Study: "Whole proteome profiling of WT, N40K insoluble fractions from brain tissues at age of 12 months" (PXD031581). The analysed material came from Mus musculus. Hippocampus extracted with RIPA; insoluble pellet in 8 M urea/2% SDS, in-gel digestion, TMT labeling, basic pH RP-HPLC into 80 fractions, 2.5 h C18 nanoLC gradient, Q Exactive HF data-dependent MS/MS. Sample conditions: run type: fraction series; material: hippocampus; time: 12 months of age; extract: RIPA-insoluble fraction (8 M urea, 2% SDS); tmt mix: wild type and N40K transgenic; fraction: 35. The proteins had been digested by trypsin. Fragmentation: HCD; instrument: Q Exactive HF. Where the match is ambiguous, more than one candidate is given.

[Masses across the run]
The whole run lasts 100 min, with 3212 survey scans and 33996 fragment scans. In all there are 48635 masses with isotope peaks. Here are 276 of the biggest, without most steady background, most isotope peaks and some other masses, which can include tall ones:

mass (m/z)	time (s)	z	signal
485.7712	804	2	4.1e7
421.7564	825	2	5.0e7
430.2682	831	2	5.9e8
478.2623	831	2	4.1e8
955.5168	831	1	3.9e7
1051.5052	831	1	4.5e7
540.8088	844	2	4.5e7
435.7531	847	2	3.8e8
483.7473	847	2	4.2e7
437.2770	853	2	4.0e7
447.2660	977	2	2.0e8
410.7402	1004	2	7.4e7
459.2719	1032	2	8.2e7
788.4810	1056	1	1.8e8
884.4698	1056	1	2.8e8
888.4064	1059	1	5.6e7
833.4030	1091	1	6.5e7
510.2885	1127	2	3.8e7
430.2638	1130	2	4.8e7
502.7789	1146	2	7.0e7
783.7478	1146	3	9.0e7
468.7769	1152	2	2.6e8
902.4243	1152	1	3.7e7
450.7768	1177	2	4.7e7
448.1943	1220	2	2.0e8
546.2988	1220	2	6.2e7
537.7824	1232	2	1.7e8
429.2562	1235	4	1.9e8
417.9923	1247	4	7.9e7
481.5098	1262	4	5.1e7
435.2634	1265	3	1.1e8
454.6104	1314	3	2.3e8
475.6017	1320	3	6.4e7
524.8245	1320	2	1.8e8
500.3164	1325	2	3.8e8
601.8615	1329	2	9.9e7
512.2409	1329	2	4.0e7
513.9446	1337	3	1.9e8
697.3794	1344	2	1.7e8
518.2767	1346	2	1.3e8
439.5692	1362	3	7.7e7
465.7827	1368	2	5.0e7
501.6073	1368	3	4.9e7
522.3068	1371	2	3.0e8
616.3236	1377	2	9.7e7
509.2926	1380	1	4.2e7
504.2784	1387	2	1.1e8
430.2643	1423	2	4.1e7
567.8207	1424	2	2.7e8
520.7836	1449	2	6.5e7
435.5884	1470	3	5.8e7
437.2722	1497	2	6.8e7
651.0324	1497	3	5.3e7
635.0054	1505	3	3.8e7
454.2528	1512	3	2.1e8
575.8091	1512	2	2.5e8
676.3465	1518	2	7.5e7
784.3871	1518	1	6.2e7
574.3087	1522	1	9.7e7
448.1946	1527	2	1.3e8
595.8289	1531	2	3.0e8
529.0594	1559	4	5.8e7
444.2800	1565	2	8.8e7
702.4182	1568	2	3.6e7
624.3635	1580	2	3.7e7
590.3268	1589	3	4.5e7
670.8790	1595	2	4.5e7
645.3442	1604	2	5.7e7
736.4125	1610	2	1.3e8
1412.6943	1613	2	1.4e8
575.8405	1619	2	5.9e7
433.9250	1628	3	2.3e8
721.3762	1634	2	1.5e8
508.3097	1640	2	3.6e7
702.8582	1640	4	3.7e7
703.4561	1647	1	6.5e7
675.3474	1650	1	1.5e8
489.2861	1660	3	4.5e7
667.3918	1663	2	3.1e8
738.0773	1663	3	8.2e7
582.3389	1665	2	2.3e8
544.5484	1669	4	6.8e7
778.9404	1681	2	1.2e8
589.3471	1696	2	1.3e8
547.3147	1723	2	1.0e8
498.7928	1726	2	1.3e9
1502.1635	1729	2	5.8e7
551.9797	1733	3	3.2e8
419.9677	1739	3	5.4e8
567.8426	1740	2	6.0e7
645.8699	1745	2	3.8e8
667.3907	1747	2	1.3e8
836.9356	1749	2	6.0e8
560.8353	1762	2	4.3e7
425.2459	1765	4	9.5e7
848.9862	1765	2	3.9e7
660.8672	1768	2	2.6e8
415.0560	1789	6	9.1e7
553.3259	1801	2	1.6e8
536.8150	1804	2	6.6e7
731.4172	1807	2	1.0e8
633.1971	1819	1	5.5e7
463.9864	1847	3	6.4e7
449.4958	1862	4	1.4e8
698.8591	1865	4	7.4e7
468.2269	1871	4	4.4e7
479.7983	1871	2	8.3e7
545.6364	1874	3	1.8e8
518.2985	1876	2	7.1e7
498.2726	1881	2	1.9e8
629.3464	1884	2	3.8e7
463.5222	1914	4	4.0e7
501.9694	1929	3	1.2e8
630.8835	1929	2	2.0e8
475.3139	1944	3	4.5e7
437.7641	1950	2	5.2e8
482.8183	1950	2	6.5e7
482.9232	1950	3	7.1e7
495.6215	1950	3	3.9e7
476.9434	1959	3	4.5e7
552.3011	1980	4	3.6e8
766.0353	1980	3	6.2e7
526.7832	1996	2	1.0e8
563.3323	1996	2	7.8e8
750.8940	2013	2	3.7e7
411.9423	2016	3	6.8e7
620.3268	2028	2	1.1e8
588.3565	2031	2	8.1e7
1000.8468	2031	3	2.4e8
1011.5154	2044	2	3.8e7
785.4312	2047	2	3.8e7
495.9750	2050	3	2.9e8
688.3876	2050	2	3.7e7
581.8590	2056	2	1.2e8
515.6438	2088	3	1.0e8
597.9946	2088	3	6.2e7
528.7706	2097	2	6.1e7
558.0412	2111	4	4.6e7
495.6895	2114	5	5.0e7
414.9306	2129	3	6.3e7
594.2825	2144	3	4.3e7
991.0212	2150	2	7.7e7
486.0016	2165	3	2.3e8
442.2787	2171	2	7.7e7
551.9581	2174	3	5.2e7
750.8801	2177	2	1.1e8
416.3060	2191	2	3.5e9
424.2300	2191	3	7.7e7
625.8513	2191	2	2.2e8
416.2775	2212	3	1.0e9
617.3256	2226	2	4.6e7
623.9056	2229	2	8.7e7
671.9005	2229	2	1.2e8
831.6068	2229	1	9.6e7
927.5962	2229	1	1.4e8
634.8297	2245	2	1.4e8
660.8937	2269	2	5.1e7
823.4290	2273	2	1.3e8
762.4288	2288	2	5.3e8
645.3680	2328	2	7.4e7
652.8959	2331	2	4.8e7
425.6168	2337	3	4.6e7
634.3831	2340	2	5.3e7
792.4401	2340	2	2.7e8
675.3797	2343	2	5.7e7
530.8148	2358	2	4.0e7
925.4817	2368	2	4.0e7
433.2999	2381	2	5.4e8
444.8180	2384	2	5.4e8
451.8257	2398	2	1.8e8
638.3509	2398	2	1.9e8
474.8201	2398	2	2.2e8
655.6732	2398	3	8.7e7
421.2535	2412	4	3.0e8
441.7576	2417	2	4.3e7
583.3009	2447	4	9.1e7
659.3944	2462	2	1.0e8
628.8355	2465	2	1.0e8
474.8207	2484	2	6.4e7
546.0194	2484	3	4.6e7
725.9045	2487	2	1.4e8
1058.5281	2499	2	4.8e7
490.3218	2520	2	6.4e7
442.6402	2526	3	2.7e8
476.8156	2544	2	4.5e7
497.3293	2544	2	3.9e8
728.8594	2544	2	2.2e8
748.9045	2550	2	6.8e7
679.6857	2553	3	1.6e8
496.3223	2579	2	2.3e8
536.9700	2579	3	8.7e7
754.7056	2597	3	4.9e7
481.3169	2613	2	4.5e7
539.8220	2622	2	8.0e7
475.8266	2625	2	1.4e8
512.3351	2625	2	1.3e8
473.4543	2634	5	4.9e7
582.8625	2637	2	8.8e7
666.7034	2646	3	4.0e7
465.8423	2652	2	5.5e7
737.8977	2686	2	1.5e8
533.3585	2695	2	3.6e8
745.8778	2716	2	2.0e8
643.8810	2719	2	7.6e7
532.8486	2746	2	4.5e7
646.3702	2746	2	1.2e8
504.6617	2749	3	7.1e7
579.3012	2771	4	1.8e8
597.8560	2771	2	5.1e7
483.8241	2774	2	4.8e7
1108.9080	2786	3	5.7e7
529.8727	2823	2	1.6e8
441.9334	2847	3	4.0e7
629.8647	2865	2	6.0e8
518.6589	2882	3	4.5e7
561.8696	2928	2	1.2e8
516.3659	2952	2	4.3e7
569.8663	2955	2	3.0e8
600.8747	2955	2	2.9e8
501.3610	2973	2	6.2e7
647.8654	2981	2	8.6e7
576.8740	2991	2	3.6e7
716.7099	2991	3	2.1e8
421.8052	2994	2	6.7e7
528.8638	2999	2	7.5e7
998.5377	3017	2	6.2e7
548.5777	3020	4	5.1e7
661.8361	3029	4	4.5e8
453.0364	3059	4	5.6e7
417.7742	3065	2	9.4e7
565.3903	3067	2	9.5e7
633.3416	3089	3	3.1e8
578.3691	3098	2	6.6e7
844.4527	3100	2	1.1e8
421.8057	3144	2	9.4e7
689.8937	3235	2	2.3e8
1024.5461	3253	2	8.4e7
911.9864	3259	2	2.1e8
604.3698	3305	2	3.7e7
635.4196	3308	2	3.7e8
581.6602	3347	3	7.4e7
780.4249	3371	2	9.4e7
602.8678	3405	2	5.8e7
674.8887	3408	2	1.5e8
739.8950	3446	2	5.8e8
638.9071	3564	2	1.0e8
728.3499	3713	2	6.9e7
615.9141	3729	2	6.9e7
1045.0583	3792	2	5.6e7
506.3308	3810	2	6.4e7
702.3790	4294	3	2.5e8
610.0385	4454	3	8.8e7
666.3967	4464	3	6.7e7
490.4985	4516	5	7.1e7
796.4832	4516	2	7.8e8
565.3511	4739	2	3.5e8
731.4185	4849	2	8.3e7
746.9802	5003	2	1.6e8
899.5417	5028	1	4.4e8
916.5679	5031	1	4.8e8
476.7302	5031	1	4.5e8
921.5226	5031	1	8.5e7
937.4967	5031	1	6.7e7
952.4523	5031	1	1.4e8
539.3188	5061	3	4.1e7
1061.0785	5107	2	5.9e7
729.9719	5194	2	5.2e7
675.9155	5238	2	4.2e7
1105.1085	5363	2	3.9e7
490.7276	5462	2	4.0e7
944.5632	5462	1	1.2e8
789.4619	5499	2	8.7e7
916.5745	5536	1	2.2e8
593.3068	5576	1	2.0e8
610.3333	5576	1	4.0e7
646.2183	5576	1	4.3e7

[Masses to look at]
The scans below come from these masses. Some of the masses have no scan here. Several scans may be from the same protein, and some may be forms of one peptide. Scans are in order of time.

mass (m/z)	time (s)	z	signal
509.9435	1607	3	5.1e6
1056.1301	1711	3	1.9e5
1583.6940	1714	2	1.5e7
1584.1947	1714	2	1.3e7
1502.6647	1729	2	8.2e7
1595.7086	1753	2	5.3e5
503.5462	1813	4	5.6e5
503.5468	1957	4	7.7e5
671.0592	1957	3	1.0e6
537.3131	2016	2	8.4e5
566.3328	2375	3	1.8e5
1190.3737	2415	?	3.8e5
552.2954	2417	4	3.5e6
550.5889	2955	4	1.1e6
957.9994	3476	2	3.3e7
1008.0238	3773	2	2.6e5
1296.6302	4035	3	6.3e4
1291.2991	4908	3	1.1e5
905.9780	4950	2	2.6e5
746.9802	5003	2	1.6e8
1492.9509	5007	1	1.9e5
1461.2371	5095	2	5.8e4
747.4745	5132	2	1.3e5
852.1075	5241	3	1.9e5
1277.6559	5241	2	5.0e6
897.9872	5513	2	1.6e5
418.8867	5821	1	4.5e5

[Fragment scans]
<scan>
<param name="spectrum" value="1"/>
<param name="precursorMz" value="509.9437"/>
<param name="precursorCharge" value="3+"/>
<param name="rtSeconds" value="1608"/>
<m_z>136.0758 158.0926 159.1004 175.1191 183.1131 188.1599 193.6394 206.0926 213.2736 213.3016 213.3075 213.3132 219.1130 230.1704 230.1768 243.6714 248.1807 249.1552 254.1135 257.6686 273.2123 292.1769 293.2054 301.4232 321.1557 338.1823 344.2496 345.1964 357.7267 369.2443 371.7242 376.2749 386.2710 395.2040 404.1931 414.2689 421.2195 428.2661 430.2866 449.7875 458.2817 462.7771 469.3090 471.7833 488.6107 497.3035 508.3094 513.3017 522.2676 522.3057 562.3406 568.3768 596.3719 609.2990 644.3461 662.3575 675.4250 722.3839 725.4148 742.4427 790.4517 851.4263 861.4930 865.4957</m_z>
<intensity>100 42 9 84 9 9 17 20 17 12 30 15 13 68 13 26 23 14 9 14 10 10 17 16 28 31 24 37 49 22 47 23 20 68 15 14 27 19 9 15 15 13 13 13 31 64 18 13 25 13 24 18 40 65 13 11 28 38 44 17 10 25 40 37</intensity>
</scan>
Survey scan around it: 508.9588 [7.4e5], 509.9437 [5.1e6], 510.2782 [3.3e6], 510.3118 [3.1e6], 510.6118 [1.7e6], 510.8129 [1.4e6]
Ranking:
  [TMT6plex]-RQVELSTM[Oxidation]YR - 99%
Peak annotations: 136.0758 imm Y, 158.0926 y1-NH3, 175.1191 y1, 193.6394 b1++, 230.1704 cleaved tag, 249.1552 b2-NH3++, 257.6686 b2++, 321.1557 y2-NH3, 338.1823 y2, 371.7242 b4++, 386.2710 b1, 421.2195 y3-CH4SO, 428.2661 b5++, 462.7771 b6-H2O++, 471.7833 b6++, 488.6107 parent-CH4SO+++, 497.3035 b2-NH3, 513.3017 b7-H2O++, 522.2676 y4-CH4SO, 522.3057 b7++, 596.3719 b3-NH3, 609.2990 y5-CH4SO, 722.3839 y6-CH4SO, 725.4148 b4-NH3, 742.4427 b4, 851.4263 y7-CH4SO

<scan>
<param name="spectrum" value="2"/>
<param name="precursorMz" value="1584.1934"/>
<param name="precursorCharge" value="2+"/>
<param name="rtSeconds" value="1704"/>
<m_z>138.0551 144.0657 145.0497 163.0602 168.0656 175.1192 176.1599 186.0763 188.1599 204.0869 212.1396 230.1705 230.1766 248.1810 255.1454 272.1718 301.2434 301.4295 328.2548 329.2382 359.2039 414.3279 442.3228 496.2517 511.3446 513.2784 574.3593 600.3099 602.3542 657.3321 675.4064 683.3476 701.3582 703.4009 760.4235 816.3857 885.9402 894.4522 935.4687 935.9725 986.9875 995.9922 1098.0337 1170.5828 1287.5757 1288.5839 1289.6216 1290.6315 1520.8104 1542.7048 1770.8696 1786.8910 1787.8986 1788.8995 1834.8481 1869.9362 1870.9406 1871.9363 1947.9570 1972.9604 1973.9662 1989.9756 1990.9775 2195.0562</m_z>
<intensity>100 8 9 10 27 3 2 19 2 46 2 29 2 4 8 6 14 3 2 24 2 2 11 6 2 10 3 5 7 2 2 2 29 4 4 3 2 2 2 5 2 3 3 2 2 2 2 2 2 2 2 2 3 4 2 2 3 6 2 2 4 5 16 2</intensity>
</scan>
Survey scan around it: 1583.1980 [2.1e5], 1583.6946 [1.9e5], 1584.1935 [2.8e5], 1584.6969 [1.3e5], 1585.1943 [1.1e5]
Ranking:
  [TMT6plex]-VIC[Carbamidomethyl]TGPN[Glycan:HexNAc2Hex6]DTSPGSPR picked at isotope +2 - 90%
Peak annotations: 138.0551 oxonium HexNAc fragment, 144.0657 oxonium HexNAc fragment, 168.0656 oxonium HexNAc-2H2O, 175.1192 y1, 186.0763 oxonium HexNAc-H2O, 204.0869 oxonium HexNAc, 230.1705 cleaved tag, 255.1454 y2-NH3, 272.1718 y2, 301.2434 a1, 329.2382 b1, 359.2039 y3, 414.3279 a2, 442.3228 b2, 496.2517 y5-NH3, 513.2784 y5, 574.3593 a3, 600.3099 y6, 602.3542 b3, 675.4064 a4, 683.3476 y7-H2O, 701.3582 y7, 703.4009 b4, 760.4235 b5, 816.3857 y8, 1786.8910 Y0, 1787.8986 Y0 iso1, 1788.8995 Y0 iso2, 1989.9756 Y1, 1990.9775 Y1 iso1

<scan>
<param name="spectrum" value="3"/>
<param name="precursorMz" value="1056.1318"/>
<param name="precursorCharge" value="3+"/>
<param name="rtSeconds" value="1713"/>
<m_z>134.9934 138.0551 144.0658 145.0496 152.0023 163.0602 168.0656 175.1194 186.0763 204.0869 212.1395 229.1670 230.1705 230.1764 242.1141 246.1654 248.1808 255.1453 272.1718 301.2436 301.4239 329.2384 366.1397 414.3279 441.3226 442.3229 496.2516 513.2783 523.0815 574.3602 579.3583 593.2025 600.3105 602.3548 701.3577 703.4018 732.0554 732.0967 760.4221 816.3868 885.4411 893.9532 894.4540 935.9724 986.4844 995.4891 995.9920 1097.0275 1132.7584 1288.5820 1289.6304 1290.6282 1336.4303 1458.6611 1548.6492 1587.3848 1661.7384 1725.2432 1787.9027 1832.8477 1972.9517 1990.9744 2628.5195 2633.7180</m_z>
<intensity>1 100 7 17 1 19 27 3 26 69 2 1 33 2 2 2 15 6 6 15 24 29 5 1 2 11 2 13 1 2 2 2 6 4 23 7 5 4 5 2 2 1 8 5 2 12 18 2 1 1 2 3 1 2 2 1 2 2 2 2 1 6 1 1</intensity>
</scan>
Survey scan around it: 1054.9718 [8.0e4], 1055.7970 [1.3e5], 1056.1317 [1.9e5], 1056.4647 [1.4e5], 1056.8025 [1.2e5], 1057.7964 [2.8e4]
Ranking:
  [TMT6plex]-VIC[Carbamidomethyl]TGPN[Glycan:HexNAc2Hex6]DTSPGSPR picked at isotope +1 - 90%
Peak annotations: 138.0551 oxonium HexNAc fragment, 144.0658 oxonium HexNAc fragment, 168.0656 oxonium HexNAc-2H2O, 175.1194 y1, 186.0763 oxonium HexNAc-H2O, 204.0869 oxonium HexNAc, 230.1705 cleaved tag, 242.1141 internal SPG, 255.1453 y2-NH3, 272.1718 y2, 301.2436 a1, 329.2384 b1, 366.1397 oxonium HexHexNAc, 414.3279 a2, 442.3229 b2, 496.2516 y5-NH3, 513.2783 y5, 574.3602 a3, 600.3105 y6, 602.3548 b3, 701.3577 y7, 703.4018 b4, 760.4221 b5, 816.3868 y8, 893.9532 Y0++, 894.4540 Y0++ iso1, 995.4891 Y1++, 995.9920 Y1++ iso1, 1097.0275 Y2++, 1458.6611 y14

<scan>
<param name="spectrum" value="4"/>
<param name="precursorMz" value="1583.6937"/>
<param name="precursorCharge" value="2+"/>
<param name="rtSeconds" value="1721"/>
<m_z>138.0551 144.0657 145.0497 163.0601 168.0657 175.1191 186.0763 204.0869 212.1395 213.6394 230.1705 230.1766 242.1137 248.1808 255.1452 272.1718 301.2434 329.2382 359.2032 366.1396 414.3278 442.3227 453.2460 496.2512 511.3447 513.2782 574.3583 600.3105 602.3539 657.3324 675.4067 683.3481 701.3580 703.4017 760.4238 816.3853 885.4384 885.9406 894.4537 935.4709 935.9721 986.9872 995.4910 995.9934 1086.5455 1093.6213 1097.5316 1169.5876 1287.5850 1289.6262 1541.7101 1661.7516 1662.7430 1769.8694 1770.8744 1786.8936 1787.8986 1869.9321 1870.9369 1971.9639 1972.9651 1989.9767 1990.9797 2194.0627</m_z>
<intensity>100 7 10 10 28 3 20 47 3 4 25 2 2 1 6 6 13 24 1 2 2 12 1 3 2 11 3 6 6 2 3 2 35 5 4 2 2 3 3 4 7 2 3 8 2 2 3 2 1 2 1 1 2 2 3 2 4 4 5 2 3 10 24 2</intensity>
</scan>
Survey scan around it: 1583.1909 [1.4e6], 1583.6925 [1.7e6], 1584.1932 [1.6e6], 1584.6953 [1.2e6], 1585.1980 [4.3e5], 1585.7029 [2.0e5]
Ranking:
  [TMT6plex]-VIC[Carbamidomethyl]TGPN[Glycan:HexNAc2Hex6]DTSPGSPR picked at isotope +1 - 90%
Peak annotations: 138.0551 oxonium HexNAc fragment, 144.0657 oxonium HexNAc fragment, 168.0657 oxonium HexNAc-2H2O, 175.1191 y1, 186.0763 oxonium HexNAc-H2O, 204.0869 oxonium HexNAc, 230.1705 cleaved tag, 242.1137 internal SPG, 255.1452 y2-NH3, 272.1718 y2, 301.2434 a1, 329.2382 b1, 359.2032 y3, 366.1396 oxonium HexHexNAc, 414.3278 a2, 442.3227 b2, 496.2512 y5-NH3, 513.2782 y5, 574.3583 a3, 600.3105 y6, 602.3539 b3, 675.4067 a4, 683.3481 y7-H2O, 701.3580 y7, 703.4017 b4, 760.4238 b5, 816.3853 y8, 995.4910 Y1++, 995.9934 Y1++ iso1, 1086.5455 b8, 1169.5876 b9-H2O, 1786.8936 Y0, 1787.8986 Y0 iso1, 1989.9767 Y1, 1990.9797 Y1 iso1

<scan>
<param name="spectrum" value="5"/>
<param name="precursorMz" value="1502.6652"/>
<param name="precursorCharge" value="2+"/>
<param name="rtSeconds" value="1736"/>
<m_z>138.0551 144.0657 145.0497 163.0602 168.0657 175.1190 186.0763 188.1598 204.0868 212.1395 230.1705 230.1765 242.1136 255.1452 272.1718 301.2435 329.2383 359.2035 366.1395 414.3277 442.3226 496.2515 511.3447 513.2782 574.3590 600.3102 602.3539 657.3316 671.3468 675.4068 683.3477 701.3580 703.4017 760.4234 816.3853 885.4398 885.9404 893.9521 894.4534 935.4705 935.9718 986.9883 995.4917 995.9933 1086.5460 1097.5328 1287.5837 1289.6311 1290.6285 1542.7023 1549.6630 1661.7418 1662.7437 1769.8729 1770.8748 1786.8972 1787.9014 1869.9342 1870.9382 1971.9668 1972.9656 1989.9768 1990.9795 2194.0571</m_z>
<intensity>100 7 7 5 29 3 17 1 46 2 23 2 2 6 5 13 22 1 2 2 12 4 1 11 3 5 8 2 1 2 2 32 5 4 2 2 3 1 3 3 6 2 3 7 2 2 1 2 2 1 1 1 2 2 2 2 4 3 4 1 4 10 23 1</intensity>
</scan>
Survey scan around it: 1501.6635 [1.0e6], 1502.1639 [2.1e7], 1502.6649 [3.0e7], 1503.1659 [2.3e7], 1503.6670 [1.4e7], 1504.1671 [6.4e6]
Ranking:
  [TMT6plex]-VIC[Carbamidomethyl]TGPN[Glycan:HexNAc2Hex5]DTSPGSPR picked at isotope +1 - 90%
Peak annotations: 138.0551 oxonium HexNAc fragment, 144.0657 oxonium HexNAc fragment, 168.0657 oxonium HexNAc-2H2O, 175.1190 y1, 186.0763 oxonium HexNAc-H2O, 204.0868 oxonium HexNAc, 230.1705 cleaved tag, 242.1136 internal SPG, 255.1452 y2-NH3, 272.1718 y2, 301.2435 a1, 329.2383 b1, 359.2035 y3, 366.1395 oxonium HexHexNAc, 414.3277 a2, 442.3226 b2, 496.2515 y5-NH3, 513.2782 y5, 574.3590 a3, 600.3102 y6, 602.3539 b3, 675.4068 a4, 683.3477 y7-H2O, 701.3580 y7, 703.4017 b4, 760.4234 b5, 816.3853 y8, 893.9521 Y0++, 894.4534 Y0++ iso1, 995.4917 Y1++, 995.9933 Y1++ iso1, 1086.5460 b8, 1786.8972 Y0, 1787.9014 Y0 iso1, 1989.9768 Y1, 1990.9795 Y1 iso1

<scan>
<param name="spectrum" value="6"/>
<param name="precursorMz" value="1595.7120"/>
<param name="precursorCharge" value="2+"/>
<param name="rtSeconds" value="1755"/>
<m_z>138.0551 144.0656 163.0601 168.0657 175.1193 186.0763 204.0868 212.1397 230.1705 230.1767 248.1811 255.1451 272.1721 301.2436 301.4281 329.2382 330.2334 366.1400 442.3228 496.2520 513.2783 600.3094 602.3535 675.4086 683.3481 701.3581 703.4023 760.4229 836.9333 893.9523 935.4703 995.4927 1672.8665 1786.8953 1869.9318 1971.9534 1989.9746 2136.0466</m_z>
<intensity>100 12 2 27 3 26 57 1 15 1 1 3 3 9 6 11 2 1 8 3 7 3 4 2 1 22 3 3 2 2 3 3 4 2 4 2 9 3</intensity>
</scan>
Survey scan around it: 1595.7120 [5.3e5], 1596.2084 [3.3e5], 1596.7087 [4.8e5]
Ranking:
  [TMT6plex]-VIC[Carbamidomethyl]TGPN[Glycan:HexNAc3Hex4Fuc1]DTSPGSPR - 90%
Peak annotations: 138.0551 oxonium HexNAc fragment, 144.0656 oxonium HexNAc fragment, 168.0657 oxonium HexNAc-2H2O, 175.1193 y1, 186.0763 oxonium HexNAc-H2O, 204.0868 oxonium HexNAc, 230.1705 cleaved tag, 255.1451 y2-NH3, 272.1721 y2, 301.2436 a1, 329.2382 b1, 366.1400 oxonium HexHexNAc, 442.3228 b2, 496.2520 y5-NH3, 513.2783 y5, 600.3094 y6, 602.3535 b3, 675.4086 a4, 683.3481 y7-H2O, 701.3581 y7, 703.4023 b4, 760.4229 b5, 893.9523 Y0++, 995.4927 Y1++, 1786.8953 Y0, 1989.9746 Y1, 2136.0466 Y1+Fuc

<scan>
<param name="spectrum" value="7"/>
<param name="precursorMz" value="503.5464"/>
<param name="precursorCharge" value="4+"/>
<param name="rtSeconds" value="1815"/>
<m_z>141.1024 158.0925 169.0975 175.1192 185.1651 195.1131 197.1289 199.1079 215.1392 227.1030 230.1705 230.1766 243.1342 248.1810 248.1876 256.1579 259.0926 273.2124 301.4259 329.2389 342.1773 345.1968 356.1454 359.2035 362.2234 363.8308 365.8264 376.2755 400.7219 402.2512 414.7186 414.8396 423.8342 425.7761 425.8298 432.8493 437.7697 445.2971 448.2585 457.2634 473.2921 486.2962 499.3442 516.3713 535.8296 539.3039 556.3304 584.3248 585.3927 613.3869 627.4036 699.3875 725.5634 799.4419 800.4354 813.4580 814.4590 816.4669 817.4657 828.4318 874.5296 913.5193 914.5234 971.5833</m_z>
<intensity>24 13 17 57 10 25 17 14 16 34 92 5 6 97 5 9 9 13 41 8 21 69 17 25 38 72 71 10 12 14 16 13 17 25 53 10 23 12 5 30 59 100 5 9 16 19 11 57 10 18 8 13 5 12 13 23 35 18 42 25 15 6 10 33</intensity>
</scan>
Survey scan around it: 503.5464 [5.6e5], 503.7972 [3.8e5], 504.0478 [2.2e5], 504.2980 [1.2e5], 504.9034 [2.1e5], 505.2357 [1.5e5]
Ranking:
  DK[TMT6plex]PEEIVPASK[TMT6plex]PSR - 99%
Peak annotations: 158.0925 y1-NH3, 175.1192 y1, 230.1705 cleaved tag, 342.1773 y3-NH3, 356.1454 internal PEE, 359.2035 y3, 402.2512 y5++, 414.7186 b5++, 437.7697 y6++, 445.2971 a2, 473.2921 b2, 486.2962 y7++, 535.8296 y8++, 613.3869 internal PASK[TMT6plex], 699.3875 b4, 800.4354 a5, 828.4318 b5, 874.5296 y6, 971.5833 y7

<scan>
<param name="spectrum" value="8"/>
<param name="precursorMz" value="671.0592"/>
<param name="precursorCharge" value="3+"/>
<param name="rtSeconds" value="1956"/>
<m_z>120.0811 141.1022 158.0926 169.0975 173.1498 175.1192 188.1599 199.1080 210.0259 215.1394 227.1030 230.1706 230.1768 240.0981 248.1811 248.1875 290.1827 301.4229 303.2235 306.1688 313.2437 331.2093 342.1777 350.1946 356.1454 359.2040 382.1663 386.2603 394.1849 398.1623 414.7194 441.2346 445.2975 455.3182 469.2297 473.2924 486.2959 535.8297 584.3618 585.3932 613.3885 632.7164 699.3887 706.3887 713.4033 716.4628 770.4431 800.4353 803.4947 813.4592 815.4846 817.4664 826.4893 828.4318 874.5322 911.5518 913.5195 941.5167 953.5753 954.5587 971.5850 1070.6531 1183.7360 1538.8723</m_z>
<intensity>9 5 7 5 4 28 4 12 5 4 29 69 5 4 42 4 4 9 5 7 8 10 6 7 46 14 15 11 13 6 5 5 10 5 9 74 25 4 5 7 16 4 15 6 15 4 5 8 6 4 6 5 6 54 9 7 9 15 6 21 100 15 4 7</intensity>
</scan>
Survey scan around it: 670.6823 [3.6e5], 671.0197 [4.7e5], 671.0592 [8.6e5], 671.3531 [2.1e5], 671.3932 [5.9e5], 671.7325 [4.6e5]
The same neutral mass as scan 7, in a different charge state, but 2 min later. Shared peaks include that scan's b5, b5++, y1, y3, y6, y7, y7++ and y8++.
Ranking:
  DK[TMT6plex]PEEIVPASK[TMT6plex]PSR - 99%
Peak annotations: 141.1022 internal PA-CO, 158.0926 y1-NH3, 169.0975 internal PA, 175.1192 y1, 199.1080 internal PE-CO, 227.1030 internal PE, 230.1706 cleaved tag, 342.1777 y3-NH3, 350.1946 b4++, 356.1454 internal PEE, 359.2040 y3, 414.7194 b5++, 445.2975 a2, 455.3182 internal K[TMT6plex]P, 469.2297 internal PEEI, 473.2924 b2, 486.2959 y7++, 535.8297 y8++, 584.3618 internal K[TMT6plex]PE, 613.3885 internal PASK[TMT6plex], 632.7164 y13+++, 699.3887 b4, 713.4033 internal K[TMT6plex]PEE, 716.4628 y4, 800.4353 a5, 803.4947 y5, 828.4318 b5, 874.5322 y6, 913.5195 a6, 941.5167 b6, 953.5753 y7-H2O, 954.5587 y7-NH3, 971.5850 y7, 1070.6531 y8, 1183.7360 y9, 1538.8723 y12

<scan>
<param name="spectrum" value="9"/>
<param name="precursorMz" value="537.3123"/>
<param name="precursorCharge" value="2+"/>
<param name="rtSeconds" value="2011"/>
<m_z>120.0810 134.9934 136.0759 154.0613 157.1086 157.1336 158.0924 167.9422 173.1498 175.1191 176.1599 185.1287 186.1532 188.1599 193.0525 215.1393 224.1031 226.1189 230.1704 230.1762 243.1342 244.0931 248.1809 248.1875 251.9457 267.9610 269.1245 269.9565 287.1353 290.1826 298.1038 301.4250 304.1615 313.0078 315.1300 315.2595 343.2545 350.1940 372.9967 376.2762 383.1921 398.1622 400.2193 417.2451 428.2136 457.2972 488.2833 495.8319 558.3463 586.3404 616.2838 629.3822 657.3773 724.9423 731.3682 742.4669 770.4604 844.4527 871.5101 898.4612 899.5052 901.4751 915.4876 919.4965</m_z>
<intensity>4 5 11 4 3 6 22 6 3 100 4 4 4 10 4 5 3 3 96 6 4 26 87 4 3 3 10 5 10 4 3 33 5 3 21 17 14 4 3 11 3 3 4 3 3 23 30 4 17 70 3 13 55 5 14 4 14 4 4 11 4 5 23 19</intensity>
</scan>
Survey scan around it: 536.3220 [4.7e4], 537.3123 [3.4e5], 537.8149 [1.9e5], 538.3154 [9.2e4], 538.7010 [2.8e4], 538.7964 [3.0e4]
Ranking:
  [TMT6plex]-LNEALER - 95%
Peak annotations: 157.1086 y1-H2O, 157.1336 internal AL-CO, 158.0924 y1-NH3, 175.1191 y1, 185.1287 internal AL, 215.1393 internal LE-CO, 230.1704 cleaved tag, 243.1342 internal LE, 244.0931 internal NE, 287.1353 y2-NH3, 304.1615 y2, 315.1300 internal NEA, 315.2595 a1, 343.2545 b1, 400.2193 y3-NH3, 417.2451 y3, 428.2136 internal NEAL, 457.2972 b2, 488.2833 y4, 558.3463 a3, 586.3404 b3, 629.3822 a4, 657.3773 b4, 731.3682 y6, 742.4669 a5, 770.4604 b5, 871.5101 a6, 899.5052 b6

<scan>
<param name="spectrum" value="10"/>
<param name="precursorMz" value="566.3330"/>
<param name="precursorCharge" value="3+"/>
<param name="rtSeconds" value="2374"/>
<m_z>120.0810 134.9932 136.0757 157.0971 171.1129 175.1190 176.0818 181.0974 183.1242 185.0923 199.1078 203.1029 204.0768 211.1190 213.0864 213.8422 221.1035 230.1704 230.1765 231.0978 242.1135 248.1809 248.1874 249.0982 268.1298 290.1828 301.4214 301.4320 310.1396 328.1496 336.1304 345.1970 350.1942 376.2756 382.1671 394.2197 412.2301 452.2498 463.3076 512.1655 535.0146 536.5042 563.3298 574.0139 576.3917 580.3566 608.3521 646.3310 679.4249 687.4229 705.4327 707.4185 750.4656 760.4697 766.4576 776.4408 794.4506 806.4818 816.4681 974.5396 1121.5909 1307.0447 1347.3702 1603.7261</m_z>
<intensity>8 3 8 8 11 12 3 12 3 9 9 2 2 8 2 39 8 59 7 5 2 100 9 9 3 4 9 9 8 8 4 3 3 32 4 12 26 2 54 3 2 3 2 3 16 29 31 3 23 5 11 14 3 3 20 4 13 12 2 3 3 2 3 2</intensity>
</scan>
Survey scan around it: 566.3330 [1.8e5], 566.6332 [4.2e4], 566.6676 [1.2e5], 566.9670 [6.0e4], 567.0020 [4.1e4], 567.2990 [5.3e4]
Ranking:
  RAPSPVVSPTELSK[TMT6plex] - 99%
Peak annotations: 211.1190 b2-NH3, 230.1704 cleaved tag, 310.1396 internal PTE-H2O, 328.1496 internal PTE, 376.2756 y1, 394.2197 b4-H2O, 412.2301 b4, 463.3076 y2, 576.3917 y3, 580.3566 a6, 608.3521 b6, 679.4249 a7, 687.4229 y4-H2O, 705.4327 y4, 707.4185 b7, 766.4576 a8, 776.4408 b8-H2O, 794.4506 b8, 806.4818 y5, 974.5396 b10-H2O, 1121.5909 b11

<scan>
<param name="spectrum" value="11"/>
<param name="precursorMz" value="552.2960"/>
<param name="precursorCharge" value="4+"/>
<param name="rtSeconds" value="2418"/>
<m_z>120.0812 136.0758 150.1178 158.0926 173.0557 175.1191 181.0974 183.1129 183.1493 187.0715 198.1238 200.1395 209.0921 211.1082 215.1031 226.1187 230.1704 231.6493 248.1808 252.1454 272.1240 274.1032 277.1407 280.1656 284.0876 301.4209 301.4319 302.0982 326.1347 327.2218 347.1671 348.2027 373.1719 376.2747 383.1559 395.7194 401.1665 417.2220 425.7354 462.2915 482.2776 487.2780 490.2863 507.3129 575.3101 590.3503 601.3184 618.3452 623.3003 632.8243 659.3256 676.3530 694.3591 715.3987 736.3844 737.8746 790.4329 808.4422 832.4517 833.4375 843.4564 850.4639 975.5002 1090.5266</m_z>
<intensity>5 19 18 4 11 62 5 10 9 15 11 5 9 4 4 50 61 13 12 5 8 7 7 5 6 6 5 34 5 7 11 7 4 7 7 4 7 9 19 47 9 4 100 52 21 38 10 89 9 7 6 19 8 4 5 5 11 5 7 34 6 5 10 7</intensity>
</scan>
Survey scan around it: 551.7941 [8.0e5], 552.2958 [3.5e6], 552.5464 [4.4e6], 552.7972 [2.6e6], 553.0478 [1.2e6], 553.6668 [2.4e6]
Ranking:
  [TMT6plex]-PYQPQVDGEIPLHRGDR - 99%
Peak annotations: 136.0758 imm Y, 158.0926 y1-NH3, 173.0557 internal DG, 175.1191 y1, 187.0715 internal GE, 198.1238 internal QP-CO, 215.1031 internal VD, 226.1187 internal QP, 230.1704 cleaved tag, 272.1240 internal VDG, 284.0876 internal DGE-H2O, 302.0982 internal DGE, 327.2218 b1, 347.1671 y3, 348.2027 internal PLH, 401.1665 internal VDGE, 417.2220 y7-NH3++, 425.7354 y7++, 462.2915 a2, 482.2776 y8++, 490.2863 b2, 575.3101 y10++, 590.3503 a3, 601.3184 b3-NH3, 618.3452 b3, 623.3003 y5-NH3, 632.8243 y11++, 676.3530 internal PLHRGD, 715.3987 b4, 736.3844 y6-NH3, 737.8746 y13-NH3++, 832.4517 y7-H2O, 833.4375 y7-NH3, 843.4564 b5, 850.4639 y7

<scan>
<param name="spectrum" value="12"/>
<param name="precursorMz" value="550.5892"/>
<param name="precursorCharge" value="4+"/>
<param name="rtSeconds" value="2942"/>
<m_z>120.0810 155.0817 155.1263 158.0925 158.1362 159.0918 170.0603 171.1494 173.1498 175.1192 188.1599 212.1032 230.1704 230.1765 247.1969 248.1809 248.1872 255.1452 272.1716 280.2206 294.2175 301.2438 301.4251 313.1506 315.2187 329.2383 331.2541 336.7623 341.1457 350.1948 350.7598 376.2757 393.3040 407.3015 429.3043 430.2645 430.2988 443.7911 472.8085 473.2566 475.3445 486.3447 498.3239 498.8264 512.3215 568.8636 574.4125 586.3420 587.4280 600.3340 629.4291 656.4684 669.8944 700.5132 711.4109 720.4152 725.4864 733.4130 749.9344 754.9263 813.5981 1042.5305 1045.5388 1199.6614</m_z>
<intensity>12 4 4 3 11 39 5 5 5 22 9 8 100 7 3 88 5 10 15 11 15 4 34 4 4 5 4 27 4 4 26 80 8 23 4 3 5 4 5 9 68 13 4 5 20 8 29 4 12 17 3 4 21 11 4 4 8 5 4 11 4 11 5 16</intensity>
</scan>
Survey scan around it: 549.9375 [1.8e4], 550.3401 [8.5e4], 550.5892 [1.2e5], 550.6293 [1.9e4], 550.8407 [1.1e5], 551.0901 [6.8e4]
Ranking:
  [TMT6plex]-K[TMT6plex]IIWPGGETEK[TMT6plex]PR picked at isotope +1 - 99%
Peak annotations: 158.0925 y1-NH3, 159.0918 imm W, 175.1192 y1, 212.1032 internal PGG, 230.1704 cleaved tag, 255.1452 y2-NH3, 272.1716 y2, 294.2175 b1++, 315.2187 y3++, 341.1457 internal PGGE, 350.7598 b2++, 407.3015 b3++, 430.2645 y5++, 568.8636 b6-NH3++, 587.4280 b1, 600.3340 y9++, 629.4291 y3, 700.5132 b2, 813.5981 b3, 1199.6614 y9

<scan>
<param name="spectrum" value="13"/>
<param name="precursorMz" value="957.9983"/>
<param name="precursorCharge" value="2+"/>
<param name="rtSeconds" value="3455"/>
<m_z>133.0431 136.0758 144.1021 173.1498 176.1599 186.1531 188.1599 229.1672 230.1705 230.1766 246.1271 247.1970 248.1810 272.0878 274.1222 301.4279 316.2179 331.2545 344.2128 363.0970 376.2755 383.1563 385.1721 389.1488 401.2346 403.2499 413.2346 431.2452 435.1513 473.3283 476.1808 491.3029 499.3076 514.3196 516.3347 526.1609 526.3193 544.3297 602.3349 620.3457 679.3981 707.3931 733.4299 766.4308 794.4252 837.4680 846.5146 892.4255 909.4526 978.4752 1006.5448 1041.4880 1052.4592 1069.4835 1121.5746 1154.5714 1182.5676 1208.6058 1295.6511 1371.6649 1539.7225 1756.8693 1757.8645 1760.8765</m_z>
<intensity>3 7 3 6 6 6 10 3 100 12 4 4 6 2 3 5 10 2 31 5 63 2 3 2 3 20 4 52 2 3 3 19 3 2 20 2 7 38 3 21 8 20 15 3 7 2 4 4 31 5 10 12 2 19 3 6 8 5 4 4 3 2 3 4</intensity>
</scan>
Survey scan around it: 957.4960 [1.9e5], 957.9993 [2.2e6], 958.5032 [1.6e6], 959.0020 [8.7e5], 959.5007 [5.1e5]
Ranking:
  [TMT6plex]-NSLYSDC[Carbamidomethyl]IIEDK[TMT6plex] - 99%
Peak annotations: 133.0431 imm C(cam), 136.0758 imm Y, 230.1705 cleaved tag, 246.1271 internal C[Carbamidomethyl]I-CO, 274.1222 internal C[Carbamidomethyl]I, 316.2179 a1, 344.2128 b1, 363.0970 internal SDC[Carbamidomethyl], 376.2755 y1, 389.1488 internal DC[Carbamidomethyl]I, 403.2499 a2, 413.2346 b2-H2O, 431.2452 b2, 476.1808 internal SDC[Carbamidomethyl]I, 491.3029 y2, 516.3347 a3, 526.1609 internal YSDC[Carbamidomethyl], 526.3193 b3-H2O, 544.3297 b3, 602.3349 y3-H2O, 620.3457 y3, 679.3981 a4, 707.3931 b4, 733.4299 y4, 766.4308 a5, 794.4252 b5, 846.5146 y5, 892.4255 b6-NH3, 909.4526 b6, 1006.5448 y6, 1041.4880 a7, 1052.4592 b7-NH3, 1069.4835 b7, 1121.5746 y7, 1154.5714 a8, 1182.5676 b8, 1208.6058 y8, 1295.6511 b9, 1371.6649 y9, 1539.7225 b11

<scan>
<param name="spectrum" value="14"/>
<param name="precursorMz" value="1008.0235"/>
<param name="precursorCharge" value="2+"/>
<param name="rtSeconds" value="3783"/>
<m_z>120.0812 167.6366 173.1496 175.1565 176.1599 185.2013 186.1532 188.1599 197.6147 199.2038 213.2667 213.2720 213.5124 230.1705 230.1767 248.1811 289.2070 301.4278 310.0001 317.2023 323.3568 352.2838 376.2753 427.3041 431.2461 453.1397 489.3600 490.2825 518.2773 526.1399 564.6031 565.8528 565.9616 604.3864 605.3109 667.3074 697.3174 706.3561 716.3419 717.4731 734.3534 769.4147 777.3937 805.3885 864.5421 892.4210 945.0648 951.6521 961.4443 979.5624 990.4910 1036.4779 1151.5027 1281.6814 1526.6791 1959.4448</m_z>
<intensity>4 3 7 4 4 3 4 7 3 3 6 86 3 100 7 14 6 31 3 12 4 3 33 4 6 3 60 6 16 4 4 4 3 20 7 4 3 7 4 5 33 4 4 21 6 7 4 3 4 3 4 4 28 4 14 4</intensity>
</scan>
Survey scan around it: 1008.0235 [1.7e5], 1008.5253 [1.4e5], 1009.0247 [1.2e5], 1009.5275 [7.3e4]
Ranking:
  [TMT6plex]-SNSSEASSGDFLDLK[TMT6plex] - 99%
Peak annotations: 120.0812 imm F, 230.1705 cleaved tag, 289.2070 a1, 317.2023 b1, 376.2753 y1, 431.2461 b2, 489.3600 y2, 490.2825 a3, 518.2773 b3, 604.3864 y3, 605.3109 b4, 706.3561 a5, 716.3419 b5-H2O, 717.4731 y4, 734.3534 b5, 777.3937 a6, 805.3885 b6, 864.5421 y5, 892.4210 b7, 961.4443 b8-H2O, 979.5624 y6, 1036.4779 b9, 1151.5027 b10, 1281.6814 y10, 1526.6791 b13

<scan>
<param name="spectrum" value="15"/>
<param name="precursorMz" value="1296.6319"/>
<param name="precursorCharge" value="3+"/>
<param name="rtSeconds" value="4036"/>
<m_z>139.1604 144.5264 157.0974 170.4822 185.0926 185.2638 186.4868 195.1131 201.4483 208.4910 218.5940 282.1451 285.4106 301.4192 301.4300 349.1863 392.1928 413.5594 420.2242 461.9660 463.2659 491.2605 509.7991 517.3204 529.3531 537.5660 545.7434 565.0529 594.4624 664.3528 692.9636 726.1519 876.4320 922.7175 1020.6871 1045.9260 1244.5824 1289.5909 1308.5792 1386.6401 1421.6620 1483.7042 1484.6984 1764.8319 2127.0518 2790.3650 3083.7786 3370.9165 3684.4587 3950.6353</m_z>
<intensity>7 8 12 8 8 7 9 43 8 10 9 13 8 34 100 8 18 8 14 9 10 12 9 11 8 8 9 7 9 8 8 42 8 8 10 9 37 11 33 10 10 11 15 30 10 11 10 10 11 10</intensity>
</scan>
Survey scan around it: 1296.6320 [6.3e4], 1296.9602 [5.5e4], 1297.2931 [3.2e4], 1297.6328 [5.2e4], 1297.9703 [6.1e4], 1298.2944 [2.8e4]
Ranking:
  [TMT6plex]-SLSM[Oxidation]PDTSEDIPPPPQSVPPSPPPPSPTTYNC[Carbamidomethyl]PR - 90%
Peak annotations: 517.3204 b3, 664.3528 b4, 876.4320 b6, 1244.5824 b10-CH4SO, 1289.5909 y11, 1308.5792 b10, 1386.6401 y12, 1421.6620 b11, 1483.7042 y13, 1484.6984 y13 iso1, 1764.8319 y16

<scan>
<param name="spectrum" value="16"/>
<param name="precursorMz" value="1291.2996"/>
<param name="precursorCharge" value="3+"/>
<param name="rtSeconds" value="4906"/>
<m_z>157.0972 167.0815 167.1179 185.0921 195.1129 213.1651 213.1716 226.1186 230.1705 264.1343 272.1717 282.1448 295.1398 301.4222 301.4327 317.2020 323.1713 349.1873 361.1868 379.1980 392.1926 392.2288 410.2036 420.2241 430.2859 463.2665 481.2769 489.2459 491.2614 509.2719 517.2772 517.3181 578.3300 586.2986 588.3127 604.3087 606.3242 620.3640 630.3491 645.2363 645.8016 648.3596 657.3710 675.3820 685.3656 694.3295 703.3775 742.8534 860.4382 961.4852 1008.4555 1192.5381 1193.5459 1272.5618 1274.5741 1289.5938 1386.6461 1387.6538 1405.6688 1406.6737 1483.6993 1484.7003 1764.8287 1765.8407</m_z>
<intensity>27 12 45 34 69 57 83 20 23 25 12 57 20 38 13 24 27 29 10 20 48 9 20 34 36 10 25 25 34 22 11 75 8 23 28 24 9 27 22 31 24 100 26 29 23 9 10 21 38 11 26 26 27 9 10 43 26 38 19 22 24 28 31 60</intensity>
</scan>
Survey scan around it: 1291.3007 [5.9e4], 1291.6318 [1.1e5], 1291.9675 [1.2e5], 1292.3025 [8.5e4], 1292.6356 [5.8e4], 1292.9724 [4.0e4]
Against scan 15, the neutral mass is about 16.00 Da lighter. Shared peaks include scan 15's b3, y11, y12, y13 and y16. Shifted by that mass: that scan's b4 to 648.3596, b6 to 860.4382, b11 to 1405.6688.
Ranking:
  [TMT6plex]-SLSMPDTSEDIPPPPQSVPPSPPPPSPTTYNC[Carbamidomethyl]PR - 90%
Peak annotations: 230.1705 cleaved tag, 264.1343 internal PPS-H2O, 272.1717 y2, 282.1448 internal PPS, 317.2020 b1, 323.1713 internal PPQ, 379.1980 internal PPSP, 410.2036 internal PPQS, 420.2241 internal PPPQ, 430.2859 b2, 509.2719 internal PPQSV, 517.2772 internal PPPPQ, 517.3181 b3, 604.3087 internal PPPPQS, 606.3242 internal PPPQSV, 620.3640 a4, 630.3491 b4-H2O, 645.2363 internal PDTSED, 648.3596 b4, 860.4382 b6, 961.4852 b7, 1008.4555 y8, 1192.5381 y10, 1193.5459 y10 iso1, 1272.5618 y11-NH3, 1274.5741 b10-H2O, 1289.5938 y11, 1386.6461 y12, 1387.6538 b11-H2O, 1405.6688 b11, 1406.6737 b11 iso1, 1483.6993 y13, 1484.7003 b12-H2O, 1764.8287 y16, 1765.8407 y16 iso1

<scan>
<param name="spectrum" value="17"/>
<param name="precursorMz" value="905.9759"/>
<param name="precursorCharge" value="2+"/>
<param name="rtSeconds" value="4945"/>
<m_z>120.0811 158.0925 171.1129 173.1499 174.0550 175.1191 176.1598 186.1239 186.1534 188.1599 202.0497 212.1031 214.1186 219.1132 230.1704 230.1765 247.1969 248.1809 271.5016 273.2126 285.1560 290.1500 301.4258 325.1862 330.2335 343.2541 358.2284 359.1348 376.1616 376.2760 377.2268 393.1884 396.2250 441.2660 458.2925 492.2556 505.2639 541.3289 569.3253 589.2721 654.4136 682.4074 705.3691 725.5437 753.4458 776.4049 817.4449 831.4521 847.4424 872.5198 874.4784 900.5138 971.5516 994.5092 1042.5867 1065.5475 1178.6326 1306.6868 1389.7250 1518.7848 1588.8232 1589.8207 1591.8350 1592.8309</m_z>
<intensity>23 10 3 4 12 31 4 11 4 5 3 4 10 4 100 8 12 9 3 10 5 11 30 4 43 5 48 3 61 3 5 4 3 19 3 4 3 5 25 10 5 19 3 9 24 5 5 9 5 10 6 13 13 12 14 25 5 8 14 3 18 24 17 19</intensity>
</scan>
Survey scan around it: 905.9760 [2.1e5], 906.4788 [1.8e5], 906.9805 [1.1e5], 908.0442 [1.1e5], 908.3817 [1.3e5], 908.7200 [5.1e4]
Ranking:
  [TMT6plex]-QM[Oxidation]QLAFAAVNVW[Dioxidation]R - 90%
Peak annotations: 120.0811 imm F, 158.0925 y1-NH3, 175.1191 y1, 230.1704 cleaved tag, 285.1560 internal AVN, 290.1500 internal AFA, 330.2335 a1, 358.2284 b1, 376.1616 y2-NH3, 393.1884 y2, 441.2660 b2-CH4SO, 492.2556 y3, 505.2639 b2, 569.3253 b3-CH4SO, 589.2721 y4-NH3, 682.4074 b4-CH4SO, 705.3691 y5, 753.4458 b5-CH4SO, 776.4049 y6, 817.4449 b5, 847.4424 y7, 900.5138 b6-CH4SO, 971.5516 b7-CH4SO, 994.5092 y8, 1042.5867 b8-CH4SO, 1065.5475 y9, 1178.6326 y10, 1306.6868 y11, 1389.7250 y12-CH4SO

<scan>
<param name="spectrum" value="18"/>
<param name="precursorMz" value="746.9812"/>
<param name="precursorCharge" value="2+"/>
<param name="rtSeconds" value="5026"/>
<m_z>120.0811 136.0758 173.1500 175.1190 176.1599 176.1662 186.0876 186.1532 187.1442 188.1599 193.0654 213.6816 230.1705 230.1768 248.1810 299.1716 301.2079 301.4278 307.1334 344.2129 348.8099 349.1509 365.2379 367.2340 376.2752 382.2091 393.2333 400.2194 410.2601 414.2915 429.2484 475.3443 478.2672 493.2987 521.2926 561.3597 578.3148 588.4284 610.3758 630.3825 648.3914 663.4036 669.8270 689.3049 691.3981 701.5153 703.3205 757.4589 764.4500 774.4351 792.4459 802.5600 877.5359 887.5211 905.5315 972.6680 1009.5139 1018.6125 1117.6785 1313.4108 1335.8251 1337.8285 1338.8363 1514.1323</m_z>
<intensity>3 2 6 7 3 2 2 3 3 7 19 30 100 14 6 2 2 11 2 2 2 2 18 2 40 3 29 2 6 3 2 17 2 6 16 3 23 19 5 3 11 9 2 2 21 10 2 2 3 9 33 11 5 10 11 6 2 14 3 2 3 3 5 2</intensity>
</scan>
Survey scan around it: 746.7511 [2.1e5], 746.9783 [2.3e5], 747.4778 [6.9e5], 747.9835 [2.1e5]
Ranking:
  [TMT6plex]-YQGLTILVK[TMT6plex] - 99%
Peak annotations: 136.0758 imm Y, 186.0876 internal QG, 230.1705 cleaved tag, 299.1716 internal QGL, 365.2379 a1, 376.2752 y1, 393.2333 b1, 400.2194 internal QGLT, 475.3443 y2, 493.2987 a2, 521.2926 b2, 578.3148 b3, 588.4284 y3, 663.4036 a4, 691.3981 b4, 701.5153 y4, 764.4500 a5, 774.4351 b5-H2O, 792.4459 b5, 802.5600 y5, 877.5359 a6, 887.5211 b6-H2O, 905.5315 b6, 972.6680 y7, 1018.6125 b7, 1117.6785 b8

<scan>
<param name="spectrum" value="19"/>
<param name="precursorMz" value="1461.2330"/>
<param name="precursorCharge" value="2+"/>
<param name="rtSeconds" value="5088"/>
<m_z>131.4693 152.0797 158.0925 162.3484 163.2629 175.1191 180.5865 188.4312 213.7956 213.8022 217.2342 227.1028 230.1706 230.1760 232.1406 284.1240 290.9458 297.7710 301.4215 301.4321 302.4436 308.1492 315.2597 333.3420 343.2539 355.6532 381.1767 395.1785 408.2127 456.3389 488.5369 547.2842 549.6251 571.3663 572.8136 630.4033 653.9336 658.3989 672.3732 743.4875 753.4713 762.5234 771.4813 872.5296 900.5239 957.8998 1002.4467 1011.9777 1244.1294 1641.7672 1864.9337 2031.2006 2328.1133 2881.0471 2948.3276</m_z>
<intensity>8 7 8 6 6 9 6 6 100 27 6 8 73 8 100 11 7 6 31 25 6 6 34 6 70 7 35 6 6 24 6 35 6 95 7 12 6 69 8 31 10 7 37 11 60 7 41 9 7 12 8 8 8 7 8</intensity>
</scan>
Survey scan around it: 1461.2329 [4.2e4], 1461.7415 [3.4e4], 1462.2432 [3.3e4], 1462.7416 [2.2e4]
Ranking:
  [TMT6plex]-LLDSLEPPGEPGPSTSIPENDTVDGR - 90%
Peak annotations: 158.0925 y1-NH3, 175.1191 y1, 227.1028 internal EP, 230.1706 cleaved tag, 232.1406 y2, 284.1240 internal PGE, 315.2597 a1, 343.2539 b1, 381.1767 internal EPPG, 456.3389 b2, 547.2842 y5, 571.3663 b3, 630.4033 a4, 658.3989 b4, 743.4875 a5, 753.4713 b5-H2O, 771.4813 b5, 872.5296 a6, 900.5239 b6, 1002.4467 y9, 1641.7672 y16

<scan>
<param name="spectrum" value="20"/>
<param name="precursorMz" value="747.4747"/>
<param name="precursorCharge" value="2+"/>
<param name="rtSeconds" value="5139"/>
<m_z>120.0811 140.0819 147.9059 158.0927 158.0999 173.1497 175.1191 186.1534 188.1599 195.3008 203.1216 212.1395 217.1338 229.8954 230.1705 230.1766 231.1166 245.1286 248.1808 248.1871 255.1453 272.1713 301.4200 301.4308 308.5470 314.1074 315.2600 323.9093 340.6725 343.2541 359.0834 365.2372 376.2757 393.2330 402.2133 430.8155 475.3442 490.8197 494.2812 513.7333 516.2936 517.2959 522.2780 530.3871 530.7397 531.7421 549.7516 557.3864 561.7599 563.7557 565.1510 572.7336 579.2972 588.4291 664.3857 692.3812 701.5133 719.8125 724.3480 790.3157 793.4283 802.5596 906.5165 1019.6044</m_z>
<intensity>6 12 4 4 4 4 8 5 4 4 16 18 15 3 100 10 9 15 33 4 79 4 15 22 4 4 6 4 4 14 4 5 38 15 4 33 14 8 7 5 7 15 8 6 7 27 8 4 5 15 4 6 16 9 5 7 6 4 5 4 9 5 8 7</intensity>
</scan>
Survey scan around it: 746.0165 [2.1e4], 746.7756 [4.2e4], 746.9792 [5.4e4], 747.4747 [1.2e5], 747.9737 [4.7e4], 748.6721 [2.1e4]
Relative to scan 18, the neutral mass is about 0.99 Da heavier. Shared peaks include that scan's b1, y1, y2, y3, y4 and y5. Moved by the same mass: that scan's b2 to 522.2780, b3 to 579.2972, b4 to 692.3812, b5 to 793.4283, b6 to 906.5165.
Ranking:
  [TMT6plex]-YQ[Deamidated]GLTILVK[TMT6plex] - 99%
Peak annotations: 230.1705 cleaved tag, 365.2372 a1, 376.2757 y1, 393.2330 b1, 475.3442 y2, 494.2812 a2, 522.2780 b2, 579.2972 b3, 588.4291 y3, 664.3857 a4, 692.3812 b4, 701.5133 y4, 793.4283 b5, 802.5596 y5, 906.5165 b6, 1019.6044 b7

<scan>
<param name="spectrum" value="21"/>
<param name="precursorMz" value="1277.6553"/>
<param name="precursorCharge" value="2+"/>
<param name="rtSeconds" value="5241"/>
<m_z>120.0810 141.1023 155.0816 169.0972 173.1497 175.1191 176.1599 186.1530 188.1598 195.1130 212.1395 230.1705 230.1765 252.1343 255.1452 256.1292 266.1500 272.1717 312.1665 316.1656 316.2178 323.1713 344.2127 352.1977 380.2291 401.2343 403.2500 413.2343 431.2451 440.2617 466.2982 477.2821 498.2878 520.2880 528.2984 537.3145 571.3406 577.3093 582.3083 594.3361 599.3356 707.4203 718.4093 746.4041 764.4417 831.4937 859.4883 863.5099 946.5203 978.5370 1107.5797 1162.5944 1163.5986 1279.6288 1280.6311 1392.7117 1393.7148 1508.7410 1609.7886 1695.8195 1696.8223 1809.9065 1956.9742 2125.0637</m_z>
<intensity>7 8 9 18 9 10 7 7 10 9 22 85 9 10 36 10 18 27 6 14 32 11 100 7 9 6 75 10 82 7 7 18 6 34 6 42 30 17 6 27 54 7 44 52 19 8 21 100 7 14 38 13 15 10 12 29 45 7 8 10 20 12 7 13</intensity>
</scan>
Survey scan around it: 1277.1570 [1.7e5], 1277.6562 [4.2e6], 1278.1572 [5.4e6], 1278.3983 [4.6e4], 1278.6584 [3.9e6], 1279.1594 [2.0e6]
Ranking:
  [TMT6plex]-NSPAFLSTDLGDEDVGLGPPAPR - 99%
Peak annotations: 120.0810 imm F, 141.1023 internal PA-CO, 155.0816 internal GP, 169.0972 internal PA, 175.1191 y1, 195.1130 internal PP, 230.1705 cleaved tag, 252.1343 internal GPP, 255.1452 y2-NH3, 256.1292 internal SPA, 266.1500 internal PPA, 272.1717 y2, 316.1656 internal PAF, 316.2178 a1, 323.1713 internal GPPA, 344.2127 b1, 403.2500 a2, 413.2343 b2-H2O, 431.2451 b2, 440.2617 y4, 520.2880 y5-NH3, 528.2984 b3, 537.3145 y5, 571.3406 a4, 577.3093 y6-NH3, 582.3083 b4-NH3, 594.3361 y6, 599.3356 b4, 707.4203 y7, 718.4093 a5, 746.4041 b5, 764.4417 y8, 831.4937 a6, 859.4883 b6, 863.5099 y9, 946.5203 b7, 978.5370 y10, 1107.5797 y11, 1162.5944 b9, 1163.5986 b9 iso1, 1279.6288 y13, 1280.6311 y13 iso1, 1392.7117 y14, 1393.7148 y14 iso1, 1695.8195 y17, 1696.8223 y17 iso1

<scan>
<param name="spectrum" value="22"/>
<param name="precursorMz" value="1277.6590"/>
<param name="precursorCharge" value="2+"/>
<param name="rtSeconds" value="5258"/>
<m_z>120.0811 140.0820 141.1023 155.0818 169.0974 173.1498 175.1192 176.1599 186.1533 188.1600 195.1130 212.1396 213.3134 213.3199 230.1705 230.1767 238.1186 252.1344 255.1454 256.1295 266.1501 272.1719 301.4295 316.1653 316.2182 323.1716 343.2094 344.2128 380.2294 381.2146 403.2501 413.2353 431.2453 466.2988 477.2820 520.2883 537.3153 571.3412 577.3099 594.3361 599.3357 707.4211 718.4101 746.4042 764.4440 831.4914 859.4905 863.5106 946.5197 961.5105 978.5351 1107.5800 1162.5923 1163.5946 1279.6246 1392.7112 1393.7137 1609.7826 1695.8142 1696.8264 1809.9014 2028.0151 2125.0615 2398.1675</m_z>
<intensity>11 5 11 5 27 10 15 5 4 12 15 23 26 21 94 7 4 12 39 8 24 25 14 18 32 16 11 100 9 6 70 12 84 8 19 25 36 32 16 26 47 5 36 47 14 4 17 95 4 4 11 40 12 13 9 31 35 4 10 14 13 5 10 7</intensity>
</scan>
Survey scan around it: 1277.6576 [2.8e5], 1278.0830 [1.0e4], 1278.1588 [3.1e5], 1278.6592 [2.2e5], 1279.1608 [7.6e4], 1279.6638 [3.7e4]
The same precursor as scan 21 and at about the same time. The peaks in common include that scan's y7, y8, y9, y10, y11, y13, y14 and y17.
Ranking:
  [TMT6plex]-NSPAFLSTDLGDEDVGLGPPAPR - 99%
Peak annotations: 120.0811 imm F, 141.1023 internal PA-CO, 155.0818 internal GP, 169.0974 internal PA, 175.1192 y1, 195.1130 internal PP, 230.1705 cleaved tag, 238.1186 internal SPA-H2O, 252.1344 internal GPP, 255.1454 y2-NH3, 256.1295 internal SPA, 266.1501 internal PPA, 272.1719 y2, 316.1653 internal PAF, 316.2182 a1, 323.1716 internal GPPA, 343.2094 y3, 344.2128 b1, 403.2501 a2, 413.2353 b2-H2O, 431.2453 b2, 520.2883 y5-NH3, 537.3153 y5, 571.3412 a4, 577.3099 y6-NH3, 594.3361 y6, 599.3357 b4, 707.4211 y7, 718.4101 a5, 746.4042 b5, 764.4440 y8, 831.4914 a6, 859.4905 b6, 863.5106 y9, 946.5197 b7, 961.5105 y10-NH3, 978.5351 y10, 1107.5800 y11, 1162.5923 b9, 1163.5946 b9 iso1, 1279.6246 y13, 1392.7112 y14, 1393.7137 y14 iso1, 1695.8142 y17, 1696.8264 y17 iso1

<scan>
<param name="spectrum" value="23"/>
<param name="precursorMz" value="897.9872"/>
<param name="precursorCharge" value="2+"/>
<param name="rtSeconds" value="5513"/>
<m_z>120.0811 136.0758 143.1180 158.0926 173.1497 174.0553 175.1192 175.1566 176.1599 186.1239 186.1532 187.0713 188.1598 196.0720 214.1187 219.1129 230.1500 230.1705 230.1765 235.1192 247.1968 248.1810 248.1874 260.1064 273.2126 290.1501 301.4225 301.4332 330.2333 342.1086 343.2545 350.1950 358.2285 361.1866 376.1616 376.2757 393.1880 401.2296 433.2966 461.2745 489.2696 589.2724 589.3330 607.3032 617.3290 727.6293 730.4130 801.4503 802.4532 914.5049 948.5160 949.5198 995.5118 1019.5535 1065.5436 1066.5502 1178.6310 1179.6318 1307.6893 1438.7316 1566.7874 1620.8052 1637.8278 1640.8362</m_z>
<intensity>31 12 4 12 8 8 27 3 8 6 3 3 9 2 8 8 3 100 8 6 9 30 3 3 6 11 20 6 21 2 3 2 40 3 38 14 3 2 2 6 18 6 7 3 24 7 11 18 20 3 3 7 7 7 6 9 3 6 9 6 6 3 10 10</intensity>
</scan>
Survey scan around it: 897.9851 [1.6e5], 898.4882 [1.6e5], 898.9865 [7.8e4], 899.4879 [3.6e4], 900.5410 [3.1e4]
Compared with scan 17, this peptide measures about 15.98 Da lighter. Recurring here: scan 17's b1, y1, y2, y9 and y10. Shifted by that mass: that scan's b5 to 801.4503.
Ranking:
  [TMT6plex]-QMQLAFAAVNVW[Dioxidation]R - 90%
Peak annotations: 120.0811 imm F, 158.0926 y1-NH3, 175.1192 y1, 186.1239 internal VN-CO, 214.1187 internal VN, 219.1129 internal AF, 230.1705 cleaved tag, 260.1064 internal MQ, 290.1501 internal AFA, 330.2333 a1, 358.2285 b1, 361.1866 internal AFAA, 376.1616 y2-NH3, 393.1880 y2, 461.2745 a2, 489.2696 b2, 589.2724 y4-NH3, 589.3330 a3, 617.3290 b3, 730.4130 b4, 801.4503 b5, 948.5160 b6, 1019.5535 b7, 1065.5436 y9, 1178.6310 y10

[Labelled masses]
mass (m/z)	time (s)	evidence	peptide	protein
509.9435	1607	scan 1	[TMT6plex]-RQVELSTM[Oxidation]YR	Grin1
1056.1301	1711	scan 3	[TMT6plex]-VIC[Carbamidomethyl]TGPN[Glycan:HexNAc2Hex6]DTSPGSPR picked at isotope +1	Grin1
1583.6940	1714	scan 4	[TMT6plex]-VIC[Carbamidomethyl]TGPN[Glycan:HexNAc2Hex6]DTSPGSPR picked at isotope +1	Grin1
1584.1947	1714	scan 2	[TMT6plex]-VIC[Carbamidomethyl]TGPN[Glycan:HexNAc2Hex6]DTSPGSPR picked at isotope +2	Grin1
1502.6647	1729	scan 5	[TMT6plex]-VIC[Carbamidomethyl]TGPN[Glycan:HexNAc2Hex5]DTSPGSPR picked at isotope +1	Grin1
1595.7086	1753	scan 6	[TMT6plex]-VIC[Carbamidomethyl]TGPN[Glycan:HexNAc3Hex4Fuc1]DTSPGSPR	Grin1
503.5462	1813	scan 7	DK[TMT6plex]PEEIVPASK[TMT6plex]PSR	Shank2
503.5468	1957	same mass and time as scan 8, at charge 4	DK[TMT6plex]PEEIVPASK[TMT6plex]PSR	Shank2
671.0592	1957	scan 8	DK[TMT6plex]PEEIVPASK[TMT6plex]PSR	Shank2
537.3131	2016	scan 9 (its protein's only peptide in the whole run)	[TMT6plex]-LNEALER	Napepld (rests on one peptide)
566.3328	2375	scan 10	RAPSPVVSPTELSK[TMT6plex]	Shank2
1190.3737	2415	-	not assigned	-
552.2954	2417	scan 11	[TMT6plex]-PYQPQVDGEIPLHRGDR	Shank2
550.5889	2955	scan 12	[TMT6plex]-K[TMT6plex]IIWPGGETEK[TMT6plex]PR picked at isotope +1	Grin1
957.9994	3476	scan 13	[TMT6plex]-NSLYSDC[Carbamidomethyl]IIEDK[TMT6plex]	a variant or close relative of Shank2
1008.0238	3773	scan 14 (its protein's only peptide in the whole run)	[TMT6plex]-SNSSEASSGDFLDLK[TMT6plex]	Jpt1 (rests on one peptide)
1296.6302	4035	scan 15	[TMT6plex]-SLSM[Oxidation]PDTSEDIPPPPQSVPPSPPPPSPTTYNC[Carbamidomethyl]PR	Shank2
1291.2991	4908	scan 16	[TMT6plex]-SLSMPDTSEDIPPPPQSVPPSPPPPSPTTYNC[Carbamidomethyl]PR	Shank2
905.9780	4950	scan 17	[TMT6plex]-QM[Oxidation]QLAFAAVNVW[Dioxidation]R	Grin1
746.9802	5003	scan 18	[TMT6plex]-YQGLTILVK[TMT6plex]	Grin1
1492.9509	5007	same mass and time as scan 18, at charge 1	[TMT6plex]-YQGLTILVK[TMT6plex]	Grin1
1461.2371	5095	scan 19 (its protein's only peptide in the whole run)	[TMT6plex]-LLDSLEPPGEPGPSTSIPENDTVDGR	Tfg (rests on one peptide)
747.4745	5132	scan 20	[TMT6plex]-YQ[Deamidated]GLTILVK[TMT6plex]	Grin1
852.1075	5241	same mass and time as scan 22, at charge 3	[TMT6plex]-NSPAFLSTDLGDEDVGLGPPAPR	Shank2
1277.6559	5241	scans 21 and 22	[TMT6plex]-NSPAFLSTDLGDEDVGLGPPAPR	Shank2
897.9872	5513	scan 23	[TMT6plex]-QMQLAFAAVNVW[Dioxidation]R	Grin1
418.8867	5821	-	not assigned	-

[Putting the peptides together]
- Scans 1, 2, 3, 4, 5, 6, 12, 17, 18, 20 and 23: 5 peptides of Glutamate receptor ionotropic, NMDA 1 (Grin1, P35438). These scans cover residues 378-390, 434-448, 535-543, 695-704 and 847-859 of its 938 residues.
- Scans 7, 8, 10, 11, 13, 15, 16, 21 and 22: 6 peptides of SH3 and multiple ankyrin repeat domains protein 2 (Shank2, Q80Z38) or of its close relatives.